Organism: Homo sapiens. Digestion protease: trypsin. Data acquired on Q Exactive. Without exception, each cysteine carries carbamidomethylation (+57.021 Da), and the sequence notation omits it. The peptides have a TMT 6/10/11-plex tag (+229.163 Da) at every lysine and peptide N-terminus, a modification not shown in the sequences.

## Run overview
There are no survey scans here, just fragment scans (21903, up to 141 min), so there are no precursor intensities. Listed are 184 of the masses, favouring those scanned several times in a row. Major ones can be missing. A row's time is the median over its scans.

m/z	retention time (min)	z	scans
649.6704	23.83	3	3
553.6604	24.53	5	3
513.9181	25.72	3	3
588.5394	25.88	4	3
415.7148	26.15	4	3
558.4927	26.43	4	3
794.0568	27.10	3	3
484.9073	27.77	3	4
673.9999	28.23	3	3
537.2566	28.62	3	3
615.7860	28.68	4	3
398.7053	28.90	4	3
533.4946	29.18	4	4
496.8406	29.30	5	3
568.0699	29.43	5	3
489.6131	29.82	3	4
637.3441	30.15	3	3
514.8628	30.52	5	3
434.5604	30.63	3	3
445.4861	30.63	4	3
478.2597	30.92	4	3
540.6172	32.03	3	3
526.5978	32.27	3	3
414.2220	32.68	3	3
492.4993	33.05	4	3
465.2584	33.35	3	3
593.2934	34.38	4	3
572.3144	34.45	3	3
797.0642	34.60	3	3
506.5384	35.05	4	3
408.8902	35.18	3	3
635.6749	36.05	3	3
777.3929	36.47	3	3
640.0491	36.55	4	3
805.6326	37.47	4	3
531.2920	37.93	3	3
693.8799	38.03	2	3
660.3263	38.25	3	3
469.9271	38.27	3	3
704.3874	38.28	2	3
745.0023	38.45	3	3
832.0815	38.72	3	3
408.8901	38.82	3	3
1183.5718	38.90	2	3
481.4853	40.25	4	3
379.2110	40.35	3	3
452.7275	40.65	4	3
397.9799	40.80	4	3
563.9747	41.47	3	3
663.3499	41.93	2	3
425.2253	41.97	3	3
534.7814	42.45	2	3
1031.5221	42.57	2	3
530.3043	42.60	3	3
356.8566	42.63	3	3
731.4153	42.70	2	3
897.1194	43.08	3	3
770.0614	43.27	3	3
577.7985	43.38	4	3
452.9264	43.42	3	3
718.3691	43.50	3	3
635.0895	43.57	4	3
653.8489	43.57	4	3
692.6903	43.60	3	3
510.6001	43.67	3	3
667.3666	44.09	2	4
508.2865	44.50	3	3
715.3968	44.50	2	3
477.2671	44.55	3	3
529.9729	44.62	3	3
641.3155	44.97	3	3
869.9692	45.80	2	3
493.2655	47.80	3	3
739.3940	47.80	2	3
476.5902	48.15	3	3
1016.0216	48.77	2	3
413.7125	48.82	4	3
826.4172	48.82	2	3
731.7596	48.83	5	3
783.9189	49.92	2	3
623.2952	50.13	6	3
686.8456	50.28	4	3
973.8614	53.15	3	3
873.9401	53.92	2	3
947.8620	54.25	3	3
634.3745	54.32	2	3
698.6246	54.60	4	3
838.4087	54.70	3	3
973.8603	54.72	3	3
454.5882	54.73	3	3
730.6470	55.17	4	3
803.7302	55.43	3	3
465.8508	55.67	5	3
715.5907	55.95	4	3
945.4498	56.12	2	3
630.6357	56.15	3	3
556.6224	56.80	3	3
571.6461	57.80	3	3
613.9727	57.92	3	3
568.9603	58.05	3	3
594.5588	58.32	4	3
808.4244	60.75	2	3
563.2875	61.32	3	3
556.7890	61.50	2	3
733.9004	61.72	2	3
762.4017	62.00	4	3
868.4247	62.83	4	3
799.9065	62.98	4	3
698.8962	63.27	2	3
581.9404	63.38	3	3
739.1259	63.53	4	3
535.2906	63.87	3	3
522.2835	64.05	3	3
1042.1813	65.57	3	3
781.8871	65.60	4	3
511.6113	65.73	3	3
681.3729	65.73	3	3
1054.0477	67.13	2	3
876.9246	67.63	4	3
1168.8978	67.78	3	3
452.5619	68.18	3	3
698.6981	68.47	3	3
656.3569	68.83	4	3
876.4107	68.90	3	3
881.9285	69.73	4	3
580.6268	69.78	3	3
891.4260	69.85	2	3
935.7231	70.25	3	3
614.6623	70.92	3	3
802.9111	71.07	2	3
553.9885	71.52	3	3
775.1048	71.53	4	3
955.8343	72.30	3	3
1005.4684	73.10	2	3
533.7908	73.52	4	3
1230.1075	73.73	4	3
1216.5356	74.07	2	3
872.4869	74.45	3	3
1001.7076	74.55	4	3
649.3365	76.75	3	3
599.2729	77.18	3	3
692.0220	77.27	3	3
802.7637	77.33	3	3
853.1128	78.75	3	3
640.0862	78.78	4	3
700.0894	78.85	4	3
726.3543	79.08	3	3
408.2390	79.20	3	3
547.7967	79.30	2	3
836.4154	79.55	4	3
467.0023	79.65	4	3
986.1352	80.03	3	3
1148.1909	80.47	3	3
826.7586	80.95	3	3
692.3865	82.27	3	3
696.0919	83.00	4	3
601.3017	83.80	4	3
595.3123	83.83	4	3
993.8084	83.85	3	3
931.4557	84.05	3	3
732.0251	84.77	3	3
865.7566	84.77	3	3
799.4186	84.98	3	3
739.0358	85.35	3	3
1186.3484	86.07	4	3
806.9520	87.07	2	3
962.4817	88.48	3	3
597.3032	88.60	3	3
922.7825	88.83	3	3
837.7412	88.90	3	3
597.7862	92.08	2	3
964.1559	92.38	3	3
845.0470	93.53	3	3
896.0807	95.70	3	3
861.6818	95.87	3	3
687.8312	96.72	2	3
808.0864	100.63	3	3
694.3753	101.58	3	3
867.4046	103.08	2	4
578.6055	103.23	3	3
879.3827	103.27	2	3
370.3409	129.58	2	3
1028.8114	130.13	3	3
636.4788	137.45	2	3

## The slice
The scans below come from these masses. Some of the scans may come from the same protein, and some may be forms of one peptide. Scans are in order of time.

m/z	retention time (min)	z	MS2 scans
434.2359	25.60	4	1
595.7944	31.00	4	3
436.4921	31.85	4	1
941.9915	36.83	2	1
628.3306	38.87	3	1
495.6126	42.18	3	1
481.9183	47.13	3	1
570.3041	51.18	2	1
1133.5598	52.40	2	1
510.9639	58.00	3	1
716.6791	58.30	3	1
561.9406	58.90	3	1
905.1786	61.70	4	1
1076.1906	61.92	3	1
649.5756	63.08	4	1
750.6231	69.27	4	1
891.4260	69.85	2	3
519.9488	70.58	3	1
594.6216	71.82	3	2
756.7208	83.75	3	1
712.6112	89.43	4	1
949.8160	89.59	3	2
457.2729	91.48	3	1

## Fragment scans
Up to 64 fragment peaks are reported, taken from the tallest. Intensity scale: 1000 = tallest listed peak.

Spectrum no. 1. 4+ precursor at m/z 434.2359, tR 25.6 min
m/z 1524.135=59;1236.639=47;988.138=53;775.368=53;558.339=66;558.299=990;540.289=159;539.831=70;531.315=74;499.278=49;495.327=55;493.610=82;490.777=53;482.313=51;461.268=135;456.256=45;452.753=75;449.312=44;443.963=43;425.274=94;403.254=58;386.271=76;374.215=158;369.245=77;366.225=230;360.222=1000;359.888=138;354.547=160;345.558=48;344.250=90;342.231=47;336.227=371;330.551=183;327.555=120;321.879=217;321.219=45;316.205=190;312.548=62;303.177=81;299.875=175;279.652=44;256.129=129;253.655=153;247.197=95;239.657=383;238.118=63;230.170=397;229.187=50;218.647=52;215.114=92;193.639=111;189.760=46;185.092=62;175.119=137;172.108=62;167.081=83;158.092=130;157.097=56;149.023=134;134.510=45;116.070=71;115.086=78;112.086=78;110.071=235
Proposed peptide: RHKT[+79.9663]DPSAAGR, 0.99
Peak assignments: y6+ at 558.299, tag ion at 230.170, imm. H at 110.071, y6-H2O+ at 540.289, y4+ at 374.215, b2-NH3++ at 253.655, y1+ at 175.119, y1-NH3+ at 158.092, int. PSA at 256.129, b1++ at 193.639, y2-NH3+ at 215.114, y3+ at 303.177, imm. R-NH3 at 112.086, b1+ at 386.271, b5-H3PO4++ at 539.831, int. PSA-H2O at 238.118, b4-H3PO4++ at 482.313, y6++ at 279.652

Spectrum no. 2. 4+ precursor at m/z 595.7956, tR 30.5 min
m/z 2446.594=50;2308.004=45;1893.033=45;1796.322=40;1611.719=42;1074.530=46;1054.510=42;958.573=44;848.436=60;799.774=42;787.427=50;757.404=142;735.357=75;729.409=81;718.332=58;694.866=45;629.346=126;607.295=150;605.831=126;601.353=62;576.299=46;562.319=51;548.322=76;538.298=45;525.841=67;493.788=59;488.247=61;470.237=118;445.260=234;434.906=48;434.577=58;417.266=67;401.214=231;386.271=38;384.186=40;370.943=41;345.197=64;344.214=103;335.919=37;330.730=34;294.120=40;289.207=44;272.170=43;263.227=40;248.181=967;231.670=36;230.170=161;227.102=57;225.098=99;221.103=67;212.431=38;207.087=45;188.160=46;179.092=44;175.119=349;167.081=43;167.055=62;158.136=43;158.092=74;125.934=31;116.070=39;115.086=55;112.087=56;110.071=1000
Proposed peptide: not identified

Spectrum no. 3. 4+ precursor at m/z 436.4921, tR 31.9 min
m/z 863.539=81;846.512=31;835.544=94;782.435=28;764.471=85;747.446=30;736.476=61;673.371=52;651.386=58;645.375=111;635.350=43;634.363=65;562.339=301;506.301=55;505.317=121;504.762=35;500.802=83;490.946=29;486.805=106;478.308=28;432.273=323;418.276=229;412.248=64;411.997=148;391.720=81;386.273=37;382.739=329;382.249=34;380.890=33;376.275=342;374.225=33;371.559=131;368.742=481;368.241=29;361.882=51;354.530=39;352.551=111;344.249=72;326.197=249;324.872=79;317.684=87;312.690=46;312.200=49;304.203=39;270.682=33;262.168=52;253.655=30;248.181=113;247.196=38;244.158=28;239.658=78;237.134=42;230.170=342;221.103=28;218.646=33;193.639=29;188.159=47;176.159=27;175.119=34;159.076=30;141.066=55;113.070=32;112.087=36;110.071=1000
Proposed peptide: RHQLVHT[+79.9663]GEK, 0.90
Peak assignments: imm. H at 110.071, tag ion at 230.170, y1+ at 376.275, b4++ at 382.739, b5++ at 432.273, y3+ at 562.339, b3++ at 326.197, parent-H3PO4++++ at 411.997, y2+ at 505.317, y4-H3PO4+ at 645.375, a5+ at 835.544, b3-NH3++ at 317.684, b4+ at 764.471, b6++ at 500.802, y5-H3PO4++ at 391.720, b5+ at 863.539, b3-NH3+ at 634.363, parent-H3PO4++++ isotope at 412.248, a4+ at 736.476, b3+ at 651.386, b2-NH3+ at 506.301, b2++ at 262.168, b9-H3PO4++ at 635.350, int. VH at 237.134, b1+ at 386.273, imm. R-NH3 at 112.087, b4-NH3++ at 374.225, b5-NH3+ at 846.512, b2-NH3++ at 253.655, b4-NH3+ at 747.446, b1++ at 193.639, y2-H2O++ at 244.158, y5-H3PO4+ at 782.435

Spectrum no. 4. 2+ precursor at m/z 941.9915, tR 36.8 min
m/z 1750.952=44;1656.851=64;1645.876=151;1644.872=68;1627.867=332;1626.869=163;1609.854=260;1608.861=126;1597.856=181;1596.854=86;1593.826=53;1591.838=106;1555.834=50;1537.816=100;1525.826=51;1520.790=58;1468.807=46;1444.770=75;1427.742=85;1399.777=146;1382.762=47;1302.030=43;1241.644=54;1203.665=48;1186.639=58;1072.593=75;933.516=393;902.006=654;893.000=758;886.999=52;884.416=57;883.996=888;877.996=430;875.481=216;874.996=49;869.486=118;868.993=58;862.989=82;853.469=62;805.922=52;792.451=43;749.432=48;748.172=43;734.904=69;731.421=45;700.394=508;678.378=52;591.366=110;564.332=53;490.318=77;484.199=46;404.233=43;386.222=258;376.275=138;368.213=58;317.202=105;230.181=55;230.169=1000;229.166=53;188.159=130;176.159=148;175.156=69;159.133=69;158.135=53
Proposed peptide: SS[+79.9663]PVNRPSSATNK, 0.99
Peak assignments: tag ion at 230.169, parent-H3PO4++ at 893.000, y11++ at 700.394, y7+ at 933.516, b2-H3PO4+ at 386.222, y11+ at 1399.777, y1+ at 376.275, y3+ at 591.366, b1+ at 317.202, y2+ at 490.318, y8-NH3+ at 1072.593, y12-H3PO4++ at 734.904, y9-NH3+ at 1186.639, y5+ at 749.432, y9+ at 1203.665, y11-NH3+ at 1382.762, b2+ at 484.199, y12-H3PO4+ at 1468.807, y5-H2O+ at 731.421

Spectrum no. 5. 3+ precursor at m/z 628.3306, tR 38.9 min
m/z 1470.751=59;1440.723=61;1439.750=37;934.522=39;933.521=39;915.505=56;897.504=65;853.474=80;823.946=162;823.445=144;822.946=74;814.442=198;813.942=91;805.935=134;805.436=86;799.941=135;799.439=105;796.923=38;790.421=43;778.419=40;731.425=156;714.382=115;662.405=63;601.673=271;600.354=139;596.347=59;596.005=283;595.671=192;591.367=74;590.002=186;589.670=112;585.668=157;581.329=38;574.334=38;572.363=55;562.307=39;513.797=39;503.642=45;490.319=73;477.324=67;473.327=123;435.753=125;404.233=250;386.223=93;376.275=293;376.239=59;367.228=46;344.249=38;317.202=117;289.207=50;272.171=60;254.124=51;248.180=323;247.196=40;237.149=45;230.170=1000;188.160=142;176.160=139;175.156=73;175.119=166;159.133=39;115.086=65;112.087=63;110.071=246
The same neutral mass as scan 4, in a different charge state, but 2 min later. A modification may sit on another residue here, which would move the fragments between the two sites. Recurring here: scan 4's b1+, y1+, y2+ and y3+.
Proposed peptide: SSPVNRPSS[+79.9663]ATNK, 0.80; or SSPVNRPS[+79.9663]SATNK, 0.15
The site of the modification is ambiguous.
Peak assignments (top candidate): tag ion at 230.170, y1+ at 376.275, parent-H3PO4+++ isotope at 596.005, b2+ at 404.233, parent-H3PO4+++ at 595.671, y5-H3PO4+ at 731.425, b4+ at 600.354, b6++ at 435.753, b1+ at 317.202, b2-H2O+ at 386.223, b6-NH3+ at 853.474, y3+ at 591.367, y2+ at 490.319, y4+ at 662.405, imm. R-NH3 at 112.087, a2+ at 376.239, y7-H3PO4+ at 915.505, a4+ at 572.363, a1+ at 289.207, y2-NH3++ at 237.149, b9-H3PO4++ at 562.307, y3-NH3+ at 574.334

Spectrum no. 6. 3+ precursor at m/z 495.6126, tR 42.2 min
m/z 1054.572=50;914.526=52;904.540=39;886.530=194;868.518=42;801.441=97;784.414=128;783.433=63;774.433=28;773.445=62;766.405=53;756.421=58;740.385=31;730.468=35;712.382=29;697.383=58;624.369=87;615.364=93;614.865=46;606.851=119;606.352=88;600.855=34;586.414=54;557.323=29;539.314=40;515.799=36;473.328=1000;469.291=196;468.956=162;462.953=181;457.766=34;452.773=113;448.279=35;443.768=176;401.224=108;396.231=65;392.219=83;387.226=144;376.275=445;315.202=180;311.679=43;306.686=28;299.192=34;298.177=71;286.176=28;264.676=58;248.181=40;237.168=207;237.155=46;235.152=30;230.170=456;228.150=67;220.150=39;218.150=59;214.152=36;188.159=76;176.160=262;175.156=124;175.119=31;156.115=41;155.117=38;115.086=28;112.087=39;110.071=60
Proposed peptide: S[+79.9663]RTTGSLPK, 0.50; or SRTT[+79.9663]GSLPK, 0.35; or SRT[+79.9663]TGSLPK, 0.05
The site of the modification is ambiguous.
Peak assignments (top candidate): y2+ at 473.328, tag ion at 230.170, y1+ at 376.275, y2++ at 237.168, parent-H3PO4+++ at 462.953, b6-H3PO4++ at 401.224, b6-H3PO4+ at 801.441, int. SLP at 298.177, b2-H3PO4++ at 228.150, y3+ at 586.414, b7-H3PO4+ at 914.526, imm. R-NH3 at 112.087, y5+ at 730.468, b7-H3PO4++ at 457.766

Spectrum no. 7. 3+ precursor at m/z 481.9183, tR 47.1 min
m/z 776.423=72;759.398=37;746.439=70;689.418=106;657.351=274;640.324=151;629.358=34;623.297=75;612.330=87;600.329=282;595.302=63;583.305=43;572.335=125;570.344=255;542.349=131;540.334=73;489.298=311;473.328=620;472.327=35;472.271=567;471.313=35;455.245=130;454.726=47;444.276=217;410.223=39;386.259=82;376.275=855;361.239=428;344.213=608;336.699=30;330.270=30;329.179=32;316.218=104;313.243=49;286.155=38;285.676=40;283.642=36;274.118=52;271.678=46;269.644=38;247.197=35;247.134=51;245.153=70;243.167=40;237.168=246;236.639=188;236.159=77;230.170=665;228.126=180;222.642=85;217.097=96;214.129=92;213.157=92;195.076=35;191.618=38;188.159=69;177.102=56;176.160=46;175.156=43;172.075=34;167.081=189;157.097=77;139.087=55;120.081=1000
Proposed peptide: NQQGFS[+79.9663]PK, 0.99
Peak assignments: imm. F at 120.081, y1+ at 376.275, tag ion at 230.170, y2+ at 473.328, b1+ at 344.213, b2+ at 472.271, b3+ at 600.329, b4+ at 657.351, y2++ at 237.168, a2+ at 444.276, y3+ at 640.324, y3-H3PO4+ at 542.349, b2-NH3+ at 455.245, a3+ at 572.335, y4-H3PO4+ at 689.418, a1+ at 316.218, y3-NH3+ at 623.297, y5-H3PO4+ at 746.439, y3-H3PO4++ at 271.678, b3-NH3+ at 583.305, a4+ at 629.358

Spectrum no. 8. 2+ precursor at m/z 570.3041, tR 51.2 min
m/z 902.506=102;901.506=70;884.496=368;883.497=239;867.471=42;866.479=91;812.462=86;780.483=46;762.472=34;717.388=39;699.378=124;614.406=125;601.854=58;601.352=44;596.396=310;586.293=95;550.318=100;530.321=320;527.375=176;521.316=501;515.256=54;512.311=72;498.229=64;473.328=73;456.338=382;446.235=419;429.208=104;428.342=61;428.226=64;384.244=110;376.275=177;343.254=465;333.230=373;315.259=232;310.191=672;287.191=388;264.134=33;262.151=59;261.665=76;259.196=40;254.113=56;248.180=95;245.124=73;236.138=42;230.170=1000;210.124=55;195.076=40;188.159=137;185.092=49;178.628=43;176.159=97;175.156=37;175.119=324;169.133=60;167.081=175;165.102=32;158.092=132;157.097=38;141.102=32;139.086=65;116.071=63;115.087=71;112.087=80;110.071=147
Proposed peptide: LLAS[+79.9663]PSSR, 0.95
Peak assignments: tag ion at 230.170, parent-H3PO4++ at 521.316, b1+ at 343.254, y4+ at 446.235, b2+ at 456.338, y1+ at 175.119, b4-H3PO4+ at 596.396, a1+ at 315.259, b3+ at 527.375, y1-NH3+ at 158.092, y7-H3PO4+ at 699.378, y4-NH3+ at 429.208, y6-H3PO4+ at 586.293, imm. R-NH3 at 112.087, y2-NH3+ at 245.124, y4-H2O+ at 428.226, a2+ at 428.342, y2+ at 262.151, y5-H3PO4+ at 515.256, b6-H3PO4+ at 780.483

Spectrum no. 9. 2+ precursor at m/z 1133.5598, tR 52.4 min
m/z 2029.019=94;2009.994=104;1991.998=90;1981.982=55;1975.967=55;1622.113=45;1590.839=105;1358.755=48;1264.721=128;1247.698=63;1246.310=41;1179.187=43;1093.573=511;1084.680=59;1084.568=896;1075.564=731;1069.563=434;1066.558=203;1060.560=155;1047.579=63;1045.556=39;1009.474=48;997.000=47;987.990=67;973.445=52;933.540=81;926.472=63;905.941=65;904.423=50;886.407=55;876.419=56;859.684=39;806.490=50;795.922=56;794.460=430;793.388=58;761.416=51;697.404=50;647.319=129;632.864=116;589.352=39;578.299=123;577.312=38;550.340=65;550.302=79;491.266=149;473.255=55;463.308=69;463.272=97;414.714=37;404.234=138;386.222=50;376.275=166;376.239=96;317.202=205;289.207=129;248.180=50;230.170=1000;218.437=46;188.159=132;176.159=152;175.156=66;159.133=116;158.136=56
Proposed peptide: SSSSS[+79.9663]QESLNRPFSSK, 0.99
Peak assignments: tag ion at 230.170, parent-H3PO4++ at 1084.568, y5+ at 794.460, b1+ at 317.202, y1+ at 376.275, b3+ at 491.266, b2+ at 404.234, a1+ at 289.207, b5-H3PO4+ at 647.319, y9+ at 1264.721, b4+ at 578.299, y9++ at 632.864, y12-H3PO4+ at 1590.839, a3+ at 463.272, a2+ at 376.239, y6-NH3+ at 933.540, a4+ at 550.302, y2+ at 463.308, y3+ at 550.340, y7-NH3+ at 1047.579, y15-H3PO4++ at 926.472, y9-NH3+ at 1247.698, y12-H3PO4++ at 795.922, b3-H2O+ at 473.255, y11++ at 761.416, y4+ at 697.404, b7-H3PO4+ at 904.423, b2-H2O+ at 386.222, y8++ at 589.352

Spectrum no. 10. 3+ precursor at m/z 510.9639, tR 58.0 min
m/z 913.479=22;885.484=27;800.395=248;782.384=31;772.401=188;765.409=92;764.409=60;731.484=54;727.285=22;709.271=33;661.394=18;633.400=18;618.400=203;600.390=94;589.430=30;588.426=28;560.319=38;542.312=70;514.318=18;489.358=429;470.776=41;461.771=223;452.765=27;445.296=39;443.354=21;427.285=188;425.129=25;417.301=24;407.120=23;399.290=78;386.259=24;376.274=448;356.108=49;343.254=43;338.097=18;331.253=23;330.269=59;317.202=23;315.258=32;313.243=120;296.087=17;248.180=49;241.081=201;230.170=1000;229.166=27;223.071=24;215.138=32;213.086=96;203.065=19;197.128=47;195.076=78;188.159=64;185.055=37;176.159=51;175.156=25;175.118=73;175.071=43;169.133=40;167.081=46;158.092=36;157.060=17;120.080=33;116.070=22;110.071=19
Proposed peptide: S[-18.0106]RNCAIELK, 0.45; or QPSEEEIIK, 0.15
More than one peptide fits the precursor and some of the fragments.
Peak assignments (top candidate): tag ion at 230.170, y1+ at 376.274, y2+ at 489.358, b5+ at 800.395, y3+ at 618.400, a5+ at 772.401, y3-H2O+ at 600.390, y4+ at 731.484, b5-H2O+ at 782.384, a6+ at 885.484, b6+ at 913.479

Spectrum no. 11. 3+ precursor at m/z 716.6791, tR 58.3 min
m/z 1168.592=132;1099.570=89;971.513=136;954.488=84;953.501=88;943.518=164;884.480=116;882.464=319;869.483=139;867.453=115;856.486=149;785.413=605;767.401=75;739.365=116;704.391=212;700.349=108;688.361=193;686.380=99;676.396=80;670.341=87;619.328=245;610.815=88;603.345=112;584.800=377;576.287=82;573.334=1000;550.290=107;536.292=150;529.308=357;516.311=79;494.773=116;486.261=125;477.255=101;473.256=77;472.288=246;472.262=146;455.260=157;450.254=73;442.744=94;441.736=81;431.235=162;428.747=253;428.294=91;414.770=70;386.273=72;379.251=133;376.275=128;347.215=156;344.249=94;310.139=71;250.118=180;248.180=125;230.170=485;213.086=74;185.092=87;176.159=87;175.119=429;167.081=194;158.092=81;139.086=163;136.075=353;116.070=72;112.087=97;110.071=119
Proposed peptide: RFSTYSQS[+79.9663]PPDTPSLR, 0.99
Peak assignments: y5+ at 573.334, y7+ at 785.413, tag ion at 230.170, y1+ at 175.119, b8-H3PO4++ at 584.800, imm. Y at 136.075, y8+ at 882.464, y4+ at 472.288, b4-NH3+ at 704.391, int. PS-H2O at 167.081, y6+ at 688.361, a6+ at 943.518, y4-NH3+ at 455.260, a5+ at 856.486, b6+ at 971.513, b8-H3PO4+ at 1168.592, b6++ at 486.261, b11-H3PO4++ at 739.365, b5+ at 884.480, b5-NH3+ at 867.453, b3-NH3+ at 603.345, b7++ at 550.290, b6-H2O++ at 477.255, imm. R-NH3 at 112.087, b5++ at 442.744, b7+ at 1099.570, b6-H2O+ at 953.501, int. PS at 185.092, b6-NH3+ at 954.488, y1-NH3+ at 158.092, y8++ at 441.736, b2-NH3+ at 516.311, y7-H2O+ at 767.401, int. PD at 213.086, b1+ at 386.273, int. PPD at 310.139

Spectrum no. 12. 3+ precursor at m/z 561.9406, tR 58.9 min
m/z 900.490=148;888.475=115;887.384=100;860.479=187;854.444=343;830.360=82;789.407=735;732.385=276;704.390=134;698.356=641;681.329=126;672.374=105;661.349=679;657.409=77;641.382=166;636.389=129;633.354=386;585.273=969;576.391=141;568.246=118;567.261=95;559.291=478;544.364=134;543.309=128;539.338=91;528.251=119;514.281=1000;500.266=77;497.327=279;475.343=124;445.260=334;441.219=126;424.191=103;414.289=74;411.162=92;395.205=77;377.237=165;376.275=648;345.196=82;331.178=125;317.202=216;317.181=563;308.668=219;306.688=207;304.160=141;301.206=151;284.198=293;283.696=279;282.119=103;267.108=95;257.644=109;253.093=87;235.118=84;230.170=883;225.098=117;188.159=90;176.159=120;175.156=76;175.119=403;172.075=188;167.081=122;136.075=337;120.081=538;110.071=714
Proposed peptide: SQS[+79.9663]FAGVLGSHER, 0.99
Peak assignments: b3-H3PO4+ at 514.281, y5+ at 585.273, tag ion at 230.170, b6-H3PO4+ at 789.407, imm. H at 110.071, b4-H3PO4+ at 661.349, y6+ at 698.356, imm. F at 120.081, y1+ at 175.119, y8+ at 854.444, b2+ at 445.260, b5-H3PO4+ at 732.385, b1+ at 317.202, y2+ at 304.160, y3+ at 441.219, y6-NH3+ at 681.329, y4+ at 528.251, y5-NH3+ at 568.246, int. SH at 225.098, b7-H3PO4+ at 888.475, int. GSH at 282.119, y3-NH3+ at 424.191, b6+ at 887.384, int. HE at 267.108, y5-H2O+ at 567.261, int. GSHE at 411.162, b5+ at 830.360, int. LGSH at 395.205

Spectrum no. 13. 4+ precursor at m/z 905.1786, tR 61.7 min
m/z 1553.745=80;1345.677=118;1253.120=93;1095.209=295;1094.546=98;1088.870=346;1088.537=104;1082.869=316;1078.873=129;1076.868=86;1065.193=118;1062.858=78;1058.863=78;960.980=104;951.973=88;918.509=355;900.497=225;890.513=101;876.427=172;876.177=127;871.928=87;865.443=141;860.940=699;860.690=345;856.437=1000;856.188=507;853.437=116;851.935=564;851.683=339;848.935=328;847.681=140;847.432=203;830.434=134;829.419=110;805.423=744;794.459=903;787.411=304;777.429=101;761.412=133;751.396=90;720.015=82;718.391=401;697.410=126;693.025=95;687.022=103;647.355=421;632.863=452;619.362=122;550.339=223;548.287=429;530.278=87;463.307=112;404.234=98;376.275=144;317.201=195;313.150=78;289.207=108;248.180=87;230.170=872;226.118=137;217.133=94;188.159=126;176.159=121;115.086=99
Proposed peptide: SSGSVASLPQSDRSS[+79.9663]SSS[+79.9663]QESLNRPFSSK, 0.25; or SSGSVASLPQSDRS[+79.9663]SSSS[+79.9663]QESLNRPFSSK, 0.20; or SSGSVASLPQSDRSS[+79.9663]S[+79.9663]SSQESLNRPFSSK, 0.10; or SSGSVASLPQSDRS[+79.9663]SS[+79.9663]SSQESLNRPFSSK, 0.10
The site of the modification is ambiguous.
Peak assignments (top candidate): y5+ at 794.459, tag ion at 230.170, b7+ at 805.423, y9++ at 632.863, b4+ at 548.287, b5+ at 647.355, b6+ at 718.391, b8+ at 918.509, b7-H2O+ at 787.411, b8-H2O+ at 900.497, y3+ at 550.339, b1+ at 317.201, y1+ at 376.275, y11++ at 761.412, y4+ at 697.410, a5+ at 619.362, b12+ at 1345.677, y2+ at 463.307, b15-H3PO4++ at 829.419, a1+ at 289.207, a8+ at 890.513, y5-NH3+ at 777.429, b2+ at 404.234, b13++ at 751.396, b4-H2O+ at 530.278, int. PQS at 313.150

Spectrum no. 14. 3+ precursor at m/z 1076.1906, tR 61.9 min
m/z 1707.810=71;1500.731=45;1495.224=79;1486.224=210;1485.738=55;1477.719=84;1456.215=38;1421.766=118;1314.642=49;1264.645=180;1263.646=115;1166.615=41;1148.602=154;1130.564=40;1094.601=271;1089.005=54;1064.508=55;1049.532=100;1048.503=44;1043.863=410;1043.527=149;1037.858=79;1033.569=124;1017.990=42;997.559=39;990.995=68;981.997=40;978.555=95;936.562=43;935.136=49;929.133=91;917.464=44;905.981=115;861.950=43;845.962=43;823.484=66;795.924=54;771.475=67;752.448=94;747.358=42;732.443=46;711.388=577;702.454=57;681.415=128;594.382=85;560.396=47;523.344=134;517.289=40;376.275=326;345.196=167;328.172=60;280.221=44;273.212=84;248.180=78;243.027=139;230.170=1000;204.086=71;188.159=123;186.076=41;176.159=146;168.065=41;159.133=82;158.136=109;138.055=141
Proposed peptide: DKS[+79.9663]FDDEESVDGNRPSSAASAFK, 0.99
Peak assignments: tag ion at 230.170, y12++ at 711.388, parent-H3PO4+++ isotope at 1043.863, y1+ at 376.275, y9+ at 1094.601, b1+ at 345.196, b6-H3PO4+ at 1148.602, parent-H3PO4+++ at 1043.527, y2+ at 523.344, y4+ at 681.415, b5-H3PO4+ at 1033.569, y12+ at 1421.766, y5+ at 752.448, y3+ at 594.382, b11-H3PO4+ at 1707.810, y17++ at 990.995, b3-H3PO4+ at 771.475, y6+ at 823.484, int. GNR at 328.172, b2+ at 702.454, y18++ at 1048.503, y16-H2O++ at 917.464, y15++ at 861.950, b9-H3PO4++ at 747.358, b14-H3PO4++ at 1017.990, b5-H3PO4++ at 517.289, y17-H2O++ at 981.997, y8+ at 997.559

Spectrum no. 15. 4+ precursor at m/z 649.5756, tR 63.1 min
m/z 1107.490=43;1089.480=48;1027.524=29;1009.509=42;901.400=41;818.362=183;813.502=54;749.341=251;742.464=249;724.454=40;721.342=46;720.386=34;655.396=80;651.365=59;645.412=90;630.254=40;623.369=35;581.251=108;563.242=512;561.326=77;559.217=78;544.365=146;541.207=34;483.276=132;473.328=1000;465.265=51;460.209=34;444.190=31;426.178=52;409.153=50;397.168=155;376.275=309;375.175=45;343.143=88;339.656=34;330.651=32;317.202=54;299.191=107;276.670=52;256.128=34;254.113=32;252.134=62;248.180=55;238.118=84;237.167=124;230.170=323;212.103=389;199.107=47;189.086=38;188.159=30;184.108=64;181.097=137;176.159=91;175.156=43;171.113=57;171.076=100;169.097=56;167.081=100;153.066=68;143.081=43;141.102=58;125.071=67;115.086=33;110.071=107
Proposed peptide: S[+79.9663]PSPASTSTVPNMTDAPTAPK, 0.90; or SPS[+79.9663]PASTSTVPNMTDAPTAPK, 0.10
The site of the modification is ambiguous.
Peak assignments (top candidate): y2+ at 473.328, b3-H2O+ at 563.242, int. PN at 212.103, tag ion at 230.170, y1+ at 376.275, b5+ at 749.341, y5+ at 742.464, b6-H2O+ at 818.362, b1+ at 397.168, y3+ at 544.365, int. PT-H2O at 181.097, b3-H3PO4+ at 483.276, y2++ at 237.167, b3+ at 581.251, int. ST-H2O at 171.076, y4+ at 645.412, int. PNM at 343.143, int. SPA-H2O at 238.118, int. PNMTD at 559.217, int. PN-CO at 184.108, b5-H3PO4+ at 651.365, int. PA-CO at 141.102, int. PT-CO at 171.113, int. PA at 169.097, y6+ at 813.502, int. PT at 199.107, a5+ at 721.342, b9-H2O+ at 1107.490, int. PNMTDA at 630.254, y5-H2O+ at 724.454, int. ST at 189.086, int. SPA at 256.128, int. PNMT at 444.190, b9-H3PO4+ at 1027.524

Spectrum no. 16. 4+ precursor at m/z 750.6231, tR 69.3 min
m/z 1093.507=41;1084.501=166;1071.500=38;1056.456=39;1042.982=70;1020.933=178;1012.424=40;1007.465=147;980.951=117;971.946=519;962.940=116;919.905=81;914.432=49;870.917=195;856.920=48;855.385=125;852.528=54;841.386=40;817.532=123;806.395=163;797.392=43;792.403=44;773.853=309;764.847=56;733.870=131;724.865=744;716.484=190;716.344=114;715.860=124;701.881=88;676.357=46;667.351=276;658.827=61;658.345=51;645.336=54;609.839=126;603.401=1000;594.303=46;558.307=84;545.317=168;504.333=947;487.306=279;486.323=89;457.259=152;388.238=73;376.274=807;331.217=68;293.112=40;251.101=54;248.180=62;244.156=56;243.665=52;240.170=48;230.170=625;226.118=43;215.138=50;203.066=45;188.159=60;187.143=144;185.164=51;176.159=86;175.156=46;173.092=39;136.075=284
Proposed peptide: TGS[+79.9663]TSSKEDDYESDAATIVQK, 0.80; or TGST[+79.9663]SSKEDDYESDAATIVQK, 0.10; or TGSTS[+79.9663]SKEDDYESDAATIVQK, 0.05
The site of the modification is ambiguous.
Peak assignments (top candidate): y3+ at 603.401, y2+ at 504.333, y1+ at 376.274, b10-H3PO4++ at 724.865, tag ion at 230.170, b14-H3PO4++ at 971.946, b10++ at 773.853, imm. Y at 136.075, y2-NH3+ at 487.306, b9-H3PO4++ at 667.351, b12-H3PO4++ at 870.917, y4+ at 716.484, b14++ at 1020.933, b7-H3PO4++ at 545.317, b11-H3PO4++ at 806.395, b3-H3PO4+ at 457.259, b15-H3PO4++ at 1007.465, int. TI-CO at 187.143, b8-H3PO4++ at 609.839, b11++ at 855.385, y5+ at 817.532, b9++ at 716.344, y2-H2O+ at 486.323, b4-H3PO4+ at 558.307, b12++ at 919.905, b2+ at 388.238, b16-H3PO4++ at 1042.982, b1+ at 331.217, b8++ at 658.827, b10-H2O++ at 764.847, y2-NH3++ at 244.156, b5-H3PO4+ at 645.336, int. TI at 215.138, b13-H3PO4++ at 914.432, b7++ at 594.303, int. SD at 203.066, b17-H3PO4++ at 1093.507, b14-NH3++ at 1012.424, int. YE at 293.112, int. AT at 173.092, b15++ at 1056.456

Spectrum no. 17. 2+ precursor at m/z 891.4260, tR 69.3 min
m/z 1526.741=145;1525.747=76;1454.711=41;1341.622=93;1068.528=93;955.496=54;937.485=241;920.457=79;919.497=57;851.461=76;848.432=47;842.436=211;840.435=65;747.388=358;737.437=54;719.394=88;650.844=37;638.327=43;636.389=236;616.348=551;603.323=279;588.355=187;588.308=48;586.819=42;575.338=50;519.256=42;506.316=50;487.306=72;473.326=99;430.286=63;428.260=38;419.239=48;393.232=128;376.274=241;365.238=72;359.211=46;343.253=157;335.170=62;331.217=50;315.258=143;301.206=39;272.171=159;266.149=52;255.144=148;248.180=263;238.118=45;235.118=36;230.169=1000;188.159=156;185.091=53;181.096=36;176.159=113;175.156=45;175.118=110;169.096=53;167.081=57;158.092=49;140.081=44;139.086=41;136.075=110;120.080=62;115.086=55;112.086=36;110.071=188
Proposed peptide: LSGEMPPAS[+79.9663]PSFPR, 0.99
Peak assignments: tag ion at 230.169, b4+ at 616.348, b5+ at 747.388, y5+ at 603.323, y9-H3PO4+ at 937.485, parent-H3PO4++ at 842.436, a4+ at 588.355, y2+ at 272.171, b1+ at 343.253, y2-NH3+ at 255.144, a1+ at 315.258, y1+ at 175.118, y13-H3PO4+ at 1341.622, y10-H3PO4+ at 1068.528, a5+ at 719.394, b3+ at 487.306, y8-H3PO4+ at 840.435, b2+ at 430.286, imm. F at 120.080, int. PPA at 266.149, y1-NH3+ at 158.092, y3+ at 419.239, imm. R-NH3 at 112.086

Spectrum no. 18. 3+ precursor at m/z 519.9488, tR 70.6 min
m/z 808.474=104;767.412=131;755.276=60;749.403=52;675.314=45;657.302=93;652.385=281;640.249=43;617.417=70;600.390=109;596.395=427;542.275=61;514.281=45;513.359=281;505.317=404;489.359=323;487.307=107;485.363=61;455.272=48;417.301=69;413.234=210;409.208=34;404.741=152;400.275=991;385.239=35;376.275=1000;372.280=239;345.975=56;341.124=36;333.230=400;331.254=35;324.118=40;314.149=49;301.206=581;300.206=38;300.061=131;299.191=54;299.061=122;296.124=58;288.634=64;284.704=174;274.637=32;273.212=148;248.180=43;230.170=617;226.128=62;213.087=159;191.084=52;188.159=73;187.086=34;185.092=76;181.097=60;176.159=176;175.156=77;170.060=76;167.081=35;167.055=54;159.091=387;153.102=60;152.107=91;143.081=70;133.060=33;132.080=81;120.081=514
Proposed peptide: AVIT[+79.9663]PDFEK, 0.99
Peak assignments: y1+ at 376.275, b2+ at 400.275, tag ion at 230.170, b1+ at 301.206, imm. F at 120.081, b4-H3PO4+ at 596.395, y2+ at 505.317, b3+ at 513.359, y3+ at 652.385, a2+ at 372.280, int. PD at 213.087, a1+ at 273.212, y4+ at 767.412, y2-H2O+ at 487.307, b6-H3PO4+ at 808.474, int. PD-CO at 185.092, a3+ at 485.363, y4-H2O+ at 749.403

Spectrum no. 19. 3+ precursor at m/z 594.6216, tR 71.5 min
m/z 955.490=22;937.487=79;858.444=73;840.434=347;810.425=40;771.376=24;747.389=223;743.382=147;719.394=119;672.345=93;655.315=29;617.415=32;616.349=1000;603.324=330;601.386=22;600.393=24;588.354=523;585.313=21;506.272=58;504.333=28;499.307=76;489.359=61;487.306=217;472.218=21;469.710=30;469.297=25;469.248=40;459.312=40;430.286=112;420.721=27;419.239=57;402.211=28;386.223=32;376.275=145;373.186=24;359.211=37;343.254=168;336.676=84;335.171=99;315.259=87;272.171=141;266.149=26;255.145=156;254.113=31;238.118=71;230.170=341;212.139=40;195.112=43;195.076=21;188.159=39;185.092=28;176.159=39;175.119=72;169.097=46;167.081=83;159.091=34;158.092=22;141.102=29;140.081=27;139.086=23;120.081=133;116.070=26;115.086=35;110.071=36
Same neutral mass as scan 17, in a different charge state, but 2 min later. Shared peaks include scan 17's b2+, b3+, b4+, b5+, y1+, y2+, y3+ and y5+.
Proposed peptide: LSGEMPPAS[+79.9663]PSFPR, 0.99
Peak assignments: b4+ at 616.349, a4+ at 588.354, y8-H3PO4+ at 840.434, tag ion at 230.170, y5+ at 603.324, b5+ at 747.389, b3+ at 487.306, b1+ at 343.254, y2-NH3+ at 255.145, y7-H3PO4+ at 743.382, y2+ at 272.171, imm. F at 120.081, a5+ at 719.394, b2+ at 430.286, y6-H3PO4+ at 672.345, a1+ at 315.259, y6-H3PO4++ at 336.676, int. PS-H2O at 167.081, y9-H3PO4+ at 937.487, y1+ at 175.119, y4+ at 506.272, y3+ at 419.239, int. PA at 169.097, int. PP at 195.112, y9-H3PO4++ at 469.248, a3+ at 459.312, y8++ at 469.710, int. PA-CO at 141.102, int. PS at 185.092, y3-NH3+ at 402.211, y8-H3PO4++ at 420.721, int. PPA at 266.149, b3-H2O+ at 469.297, y1-NH3+ at 158.092, y5-H2O+ at 585.313

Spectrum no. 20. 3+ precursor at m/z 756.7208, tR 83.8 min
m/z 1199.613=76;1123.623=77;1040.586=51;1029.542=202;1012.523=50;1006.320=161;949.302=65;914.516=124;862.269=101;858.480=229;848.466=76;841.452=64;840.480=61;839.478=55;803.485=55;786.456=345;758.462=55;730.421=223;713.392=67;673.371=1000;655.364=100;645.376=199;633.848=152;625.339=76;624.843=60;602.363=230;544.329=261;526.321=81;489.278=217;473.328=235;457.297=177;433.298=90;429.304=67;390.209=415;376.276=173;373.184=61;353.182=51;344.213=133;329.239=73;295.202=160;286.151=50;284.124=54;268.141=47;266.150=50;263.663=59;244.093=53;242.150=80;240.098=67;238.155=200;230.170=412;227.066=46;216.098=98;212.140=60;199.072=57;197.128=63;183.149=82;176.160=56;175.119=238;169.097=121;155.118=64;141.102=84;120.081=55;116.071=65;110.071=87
Proposed peptide: NLSELQDTS[+79.9663]LQQLVSQR, 0.90; or NLSELQDT[+79.9663]SLQQLVSQR, 0.10
The site of the modification is ambiguous.
Peak assignments (top candidate): b4+ at 673.371, y3+ at 390.209, tag ion at 230.170, b5+ at 786.456, b3+ at 544.329, y1+ at 175.119, y5+ at 602.363, y7+ at 858.480, y6+ at 730.421, y4+ at 489.278, b7+ at 1029.542, a4+ at 645.376, b2+ at 457.297, b1+ at 344.213, b6+ at 914.516, b4-H2O+ at 655.364, int. SQ at 216.098, b3-H2O+ at 526.321, int. LQ at 242.150, b9-H3PO4+ at 1199.613, y6-NH3+ at 713.392, a2+ at 429.304, y7-NH3+ at 841.452, y3-NH3+ at 373.184, a5+ at 758.462, int. QD at 244.093, y9-H3PO4+ at 1040.586, b7-NH3+ at 1012.523, y2-NH3+ at 286.151

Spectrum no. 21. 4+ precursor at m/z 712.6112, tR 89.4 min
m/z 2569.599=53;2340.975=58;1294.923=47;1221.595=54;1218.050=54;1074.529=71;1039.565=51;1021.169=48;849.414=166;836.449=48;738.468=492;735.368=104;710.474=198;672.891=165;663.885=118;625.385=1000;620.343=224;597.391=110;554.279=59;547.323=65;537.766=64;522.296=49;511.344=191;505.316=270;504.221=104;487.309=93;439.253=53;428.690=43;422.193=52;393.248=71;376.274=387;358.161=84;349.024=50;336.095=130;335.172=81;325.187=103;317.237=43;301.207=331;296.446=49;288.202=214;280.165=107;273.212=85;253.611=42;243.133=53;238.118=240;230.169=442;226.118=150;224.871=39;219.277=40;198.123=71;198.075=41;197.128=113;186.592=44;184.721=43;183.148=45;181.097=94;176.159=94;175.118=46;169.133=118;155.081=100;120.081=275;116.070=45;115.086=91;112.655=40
Proposed peptide: APLNIPGT[+79.9663]PVLEDFPQNDDEK, 0.99
Peak assignments: b4+ at 625.385, b5+ at 738.468, tag ion at 230.169, y1+ at 376.274, b1+ at 301.207, imm. F at 120.081, y2+ at 505.316, y3+ at 620.343, a5+ at 710.474, b3+ at 511.344, y5+ at 849.414, int. PQ at 226.118, int. PGT[+79.9663] at 336.095, int. PV-CO at 169.133, int. PV at 197.128, a4+ at 597.391, y4+ at 735.368, int. PLN at 325.187, int. PG at 155.081, y2-H2O+ at 487.309, a1+ at 273.212, int. LED at 358.161, y7+ at 1074.529, int. PQ-CO at 198.123, y7++ at 537.766, int. PVLED at 554.279, y8+ at 1221.595, int. LE at 243.133, int. PVLE at 439.253

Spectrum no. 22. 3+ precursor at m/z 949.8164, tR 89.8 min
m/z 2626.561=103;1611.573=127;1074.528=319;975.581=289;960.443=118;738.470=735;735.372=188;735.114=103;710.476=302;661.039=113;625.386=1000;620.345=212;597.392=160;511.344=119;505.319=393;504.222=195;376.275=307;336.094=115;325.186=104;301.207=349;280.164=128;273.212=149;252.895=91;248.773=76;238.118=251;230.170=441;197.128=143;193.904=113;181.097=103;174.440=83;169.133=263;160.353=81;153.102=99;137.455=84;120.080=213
Same neutral mass as scan 21, at another charge and at about the same time. Shared peaks include that scan's b3+, b4+, b5+, y1+, y2+, y3+, y4+ and y7+.
Proposed peptide: APLNIPGT[+79.9663]PVLEDFPQNDDEK, 0.99
Peak assignments: b4+ at 625.386, b5+ at 738.470, tag ion at 230.170, y2+ at 505.319, b1+ at 301.207, y7+ at 1074.528, y1+ at 376.275, a5+ at 710.476, b8-H3PO4+ at 975.581, int. PV-CO at 169.133, imm. F at 120.080, y3+ at 620.345, y4+ at 735.372, a4+ at 597.392, a1+ at 273.212, int. PV at 197.128, b3+ at 511.344, y6-NH3+ at 960.443, int. PGT[+79.9663] at 336.094, int. PLN at 325.186

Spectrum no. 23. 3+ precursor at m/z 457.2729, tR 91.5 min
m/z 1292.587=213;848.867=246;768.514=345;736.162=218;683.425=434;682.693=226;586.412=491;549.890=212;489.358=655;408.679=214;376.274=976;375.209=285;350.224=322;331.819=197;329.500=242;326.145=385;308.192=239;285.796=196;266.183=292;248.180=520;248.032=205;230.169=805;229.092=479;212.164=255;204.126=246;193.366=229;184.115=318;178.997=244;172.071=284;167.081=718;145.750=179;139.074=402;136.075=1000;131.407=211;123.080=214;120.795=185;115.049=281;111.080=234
Proposed peptide: unassigned

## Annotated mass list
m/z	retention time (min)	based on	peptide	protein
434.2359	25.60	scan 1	RHKT[+79.9663]DPSAAGR	EP400
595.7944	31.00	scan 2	unassigned	-
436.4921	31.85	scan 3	RHQLVHT[+79.9663]GEK	-
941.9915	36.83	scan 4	SS[+79.9663]PVNRPSSATNK	EP400
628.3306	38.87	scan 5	SSPVNRPSS[+79.9663]ATNK (site uncertain)	EP400
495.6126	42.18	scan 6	S[+79.9663]RTTGSLPK (site uncertain)	DNTTIP2
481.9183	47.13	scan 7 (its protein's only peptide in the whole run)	NQQGFS[+79.9663]PK	KIF15 (rests on one peptide)
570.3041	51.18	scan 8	LLAS[+79.9663]PSSR	NCAPH
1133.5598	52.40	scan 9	SSSSS[+79.9663]QESLNRPFSSK	CLASP2
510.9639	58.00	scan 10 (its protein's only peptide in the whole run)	S[-18.0106]RNCAIELK (only a guess)	HELB, if the peptide is right (rests on one peptide)
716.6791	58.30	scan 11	RFSTYSQS[+79.9663]PPDTPSLR	RIPOR1
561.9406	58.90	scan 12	SQS[+79.9663]FAGVLGSHER	RIPOR1
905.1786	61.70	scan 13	SSGSVASLPQSDRSS[+79.9663]SSS[+79.9663]QESLNRPFSSK (only a guess)	CLASP2, if the peptide is right
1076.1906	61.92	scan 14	DKS[+79.9663]FDDEESVDGNRPSSAASAFK	CLASP2
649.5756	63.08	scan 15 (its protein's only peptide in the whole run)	S[+79.9663]PSPASTSTVPNMTDAPTAPK (site uncertain)	ICE2 (rests on one peptide)
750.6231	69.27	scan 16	TGS[+79.9663]TSSKEDDYESDAATIVQK (site uncertain)	UBR4
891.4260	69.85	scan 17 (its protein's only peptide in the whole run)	LSGEMPPAS[+79.9663]PSFPR	L3MBTL3 (rests on one peptide)
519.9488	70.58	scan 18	AVIT[+79.9663]PDFEK	DNTTIP2
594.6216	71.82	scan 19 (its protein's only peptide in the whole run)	LSGEMPPAS[+79.9663]PSFPR	L3MBTL3 (rests on one peptide)
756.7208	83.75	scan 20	NLSELQDTS[+79.9663]LQQLVSQR (site uncertain)	DNTTIP2
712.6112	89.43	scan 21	APLNIPGT[+79.9663]PVLEDFPQNDDEK	NCAPH
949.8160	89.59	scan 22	APLNIPGT[+79.9663]PVLEDFPQNDDEK	NCAPH
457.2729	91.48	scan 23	unassigned	-

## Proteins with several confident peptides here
- Scans 1, 4 and 5: 2 peptides of E1A-binding protein p400 (EP400, Q96L91). These scans cover residues 721-733 and 2291-2301 of its 3159 residues.
- Scans 6, 18 and 20: 3 peptides of Deoxynucleotidyltransferase terminal-interacting protein 2 (DNTTIP2, Q5QJE6). These scans cover residues 69-77, 322-338 and 607-615 of its 756 residues.
- Scans 8, 21 and 22: 2 peptides of Condensin complex subunit 2 (NCAPH, Q15003). These scans cover residues 42-62 and 84-91 of its 741 residues.
- Scans 9 and 14: 2 peptides of CLIP-associating protein 2 (CLASP2, O75122). These scans cover residues 6-28 and 323-338 of its 1294 residues. Scan 13 may belong here too.
- Scans 11 and 12: 2 peptides of Rho family-interacting cell polarization regulator 1 (RIPOR1, Q6ZS17). These scans cover residues 20-32 and 344-359 of its 1223 residues.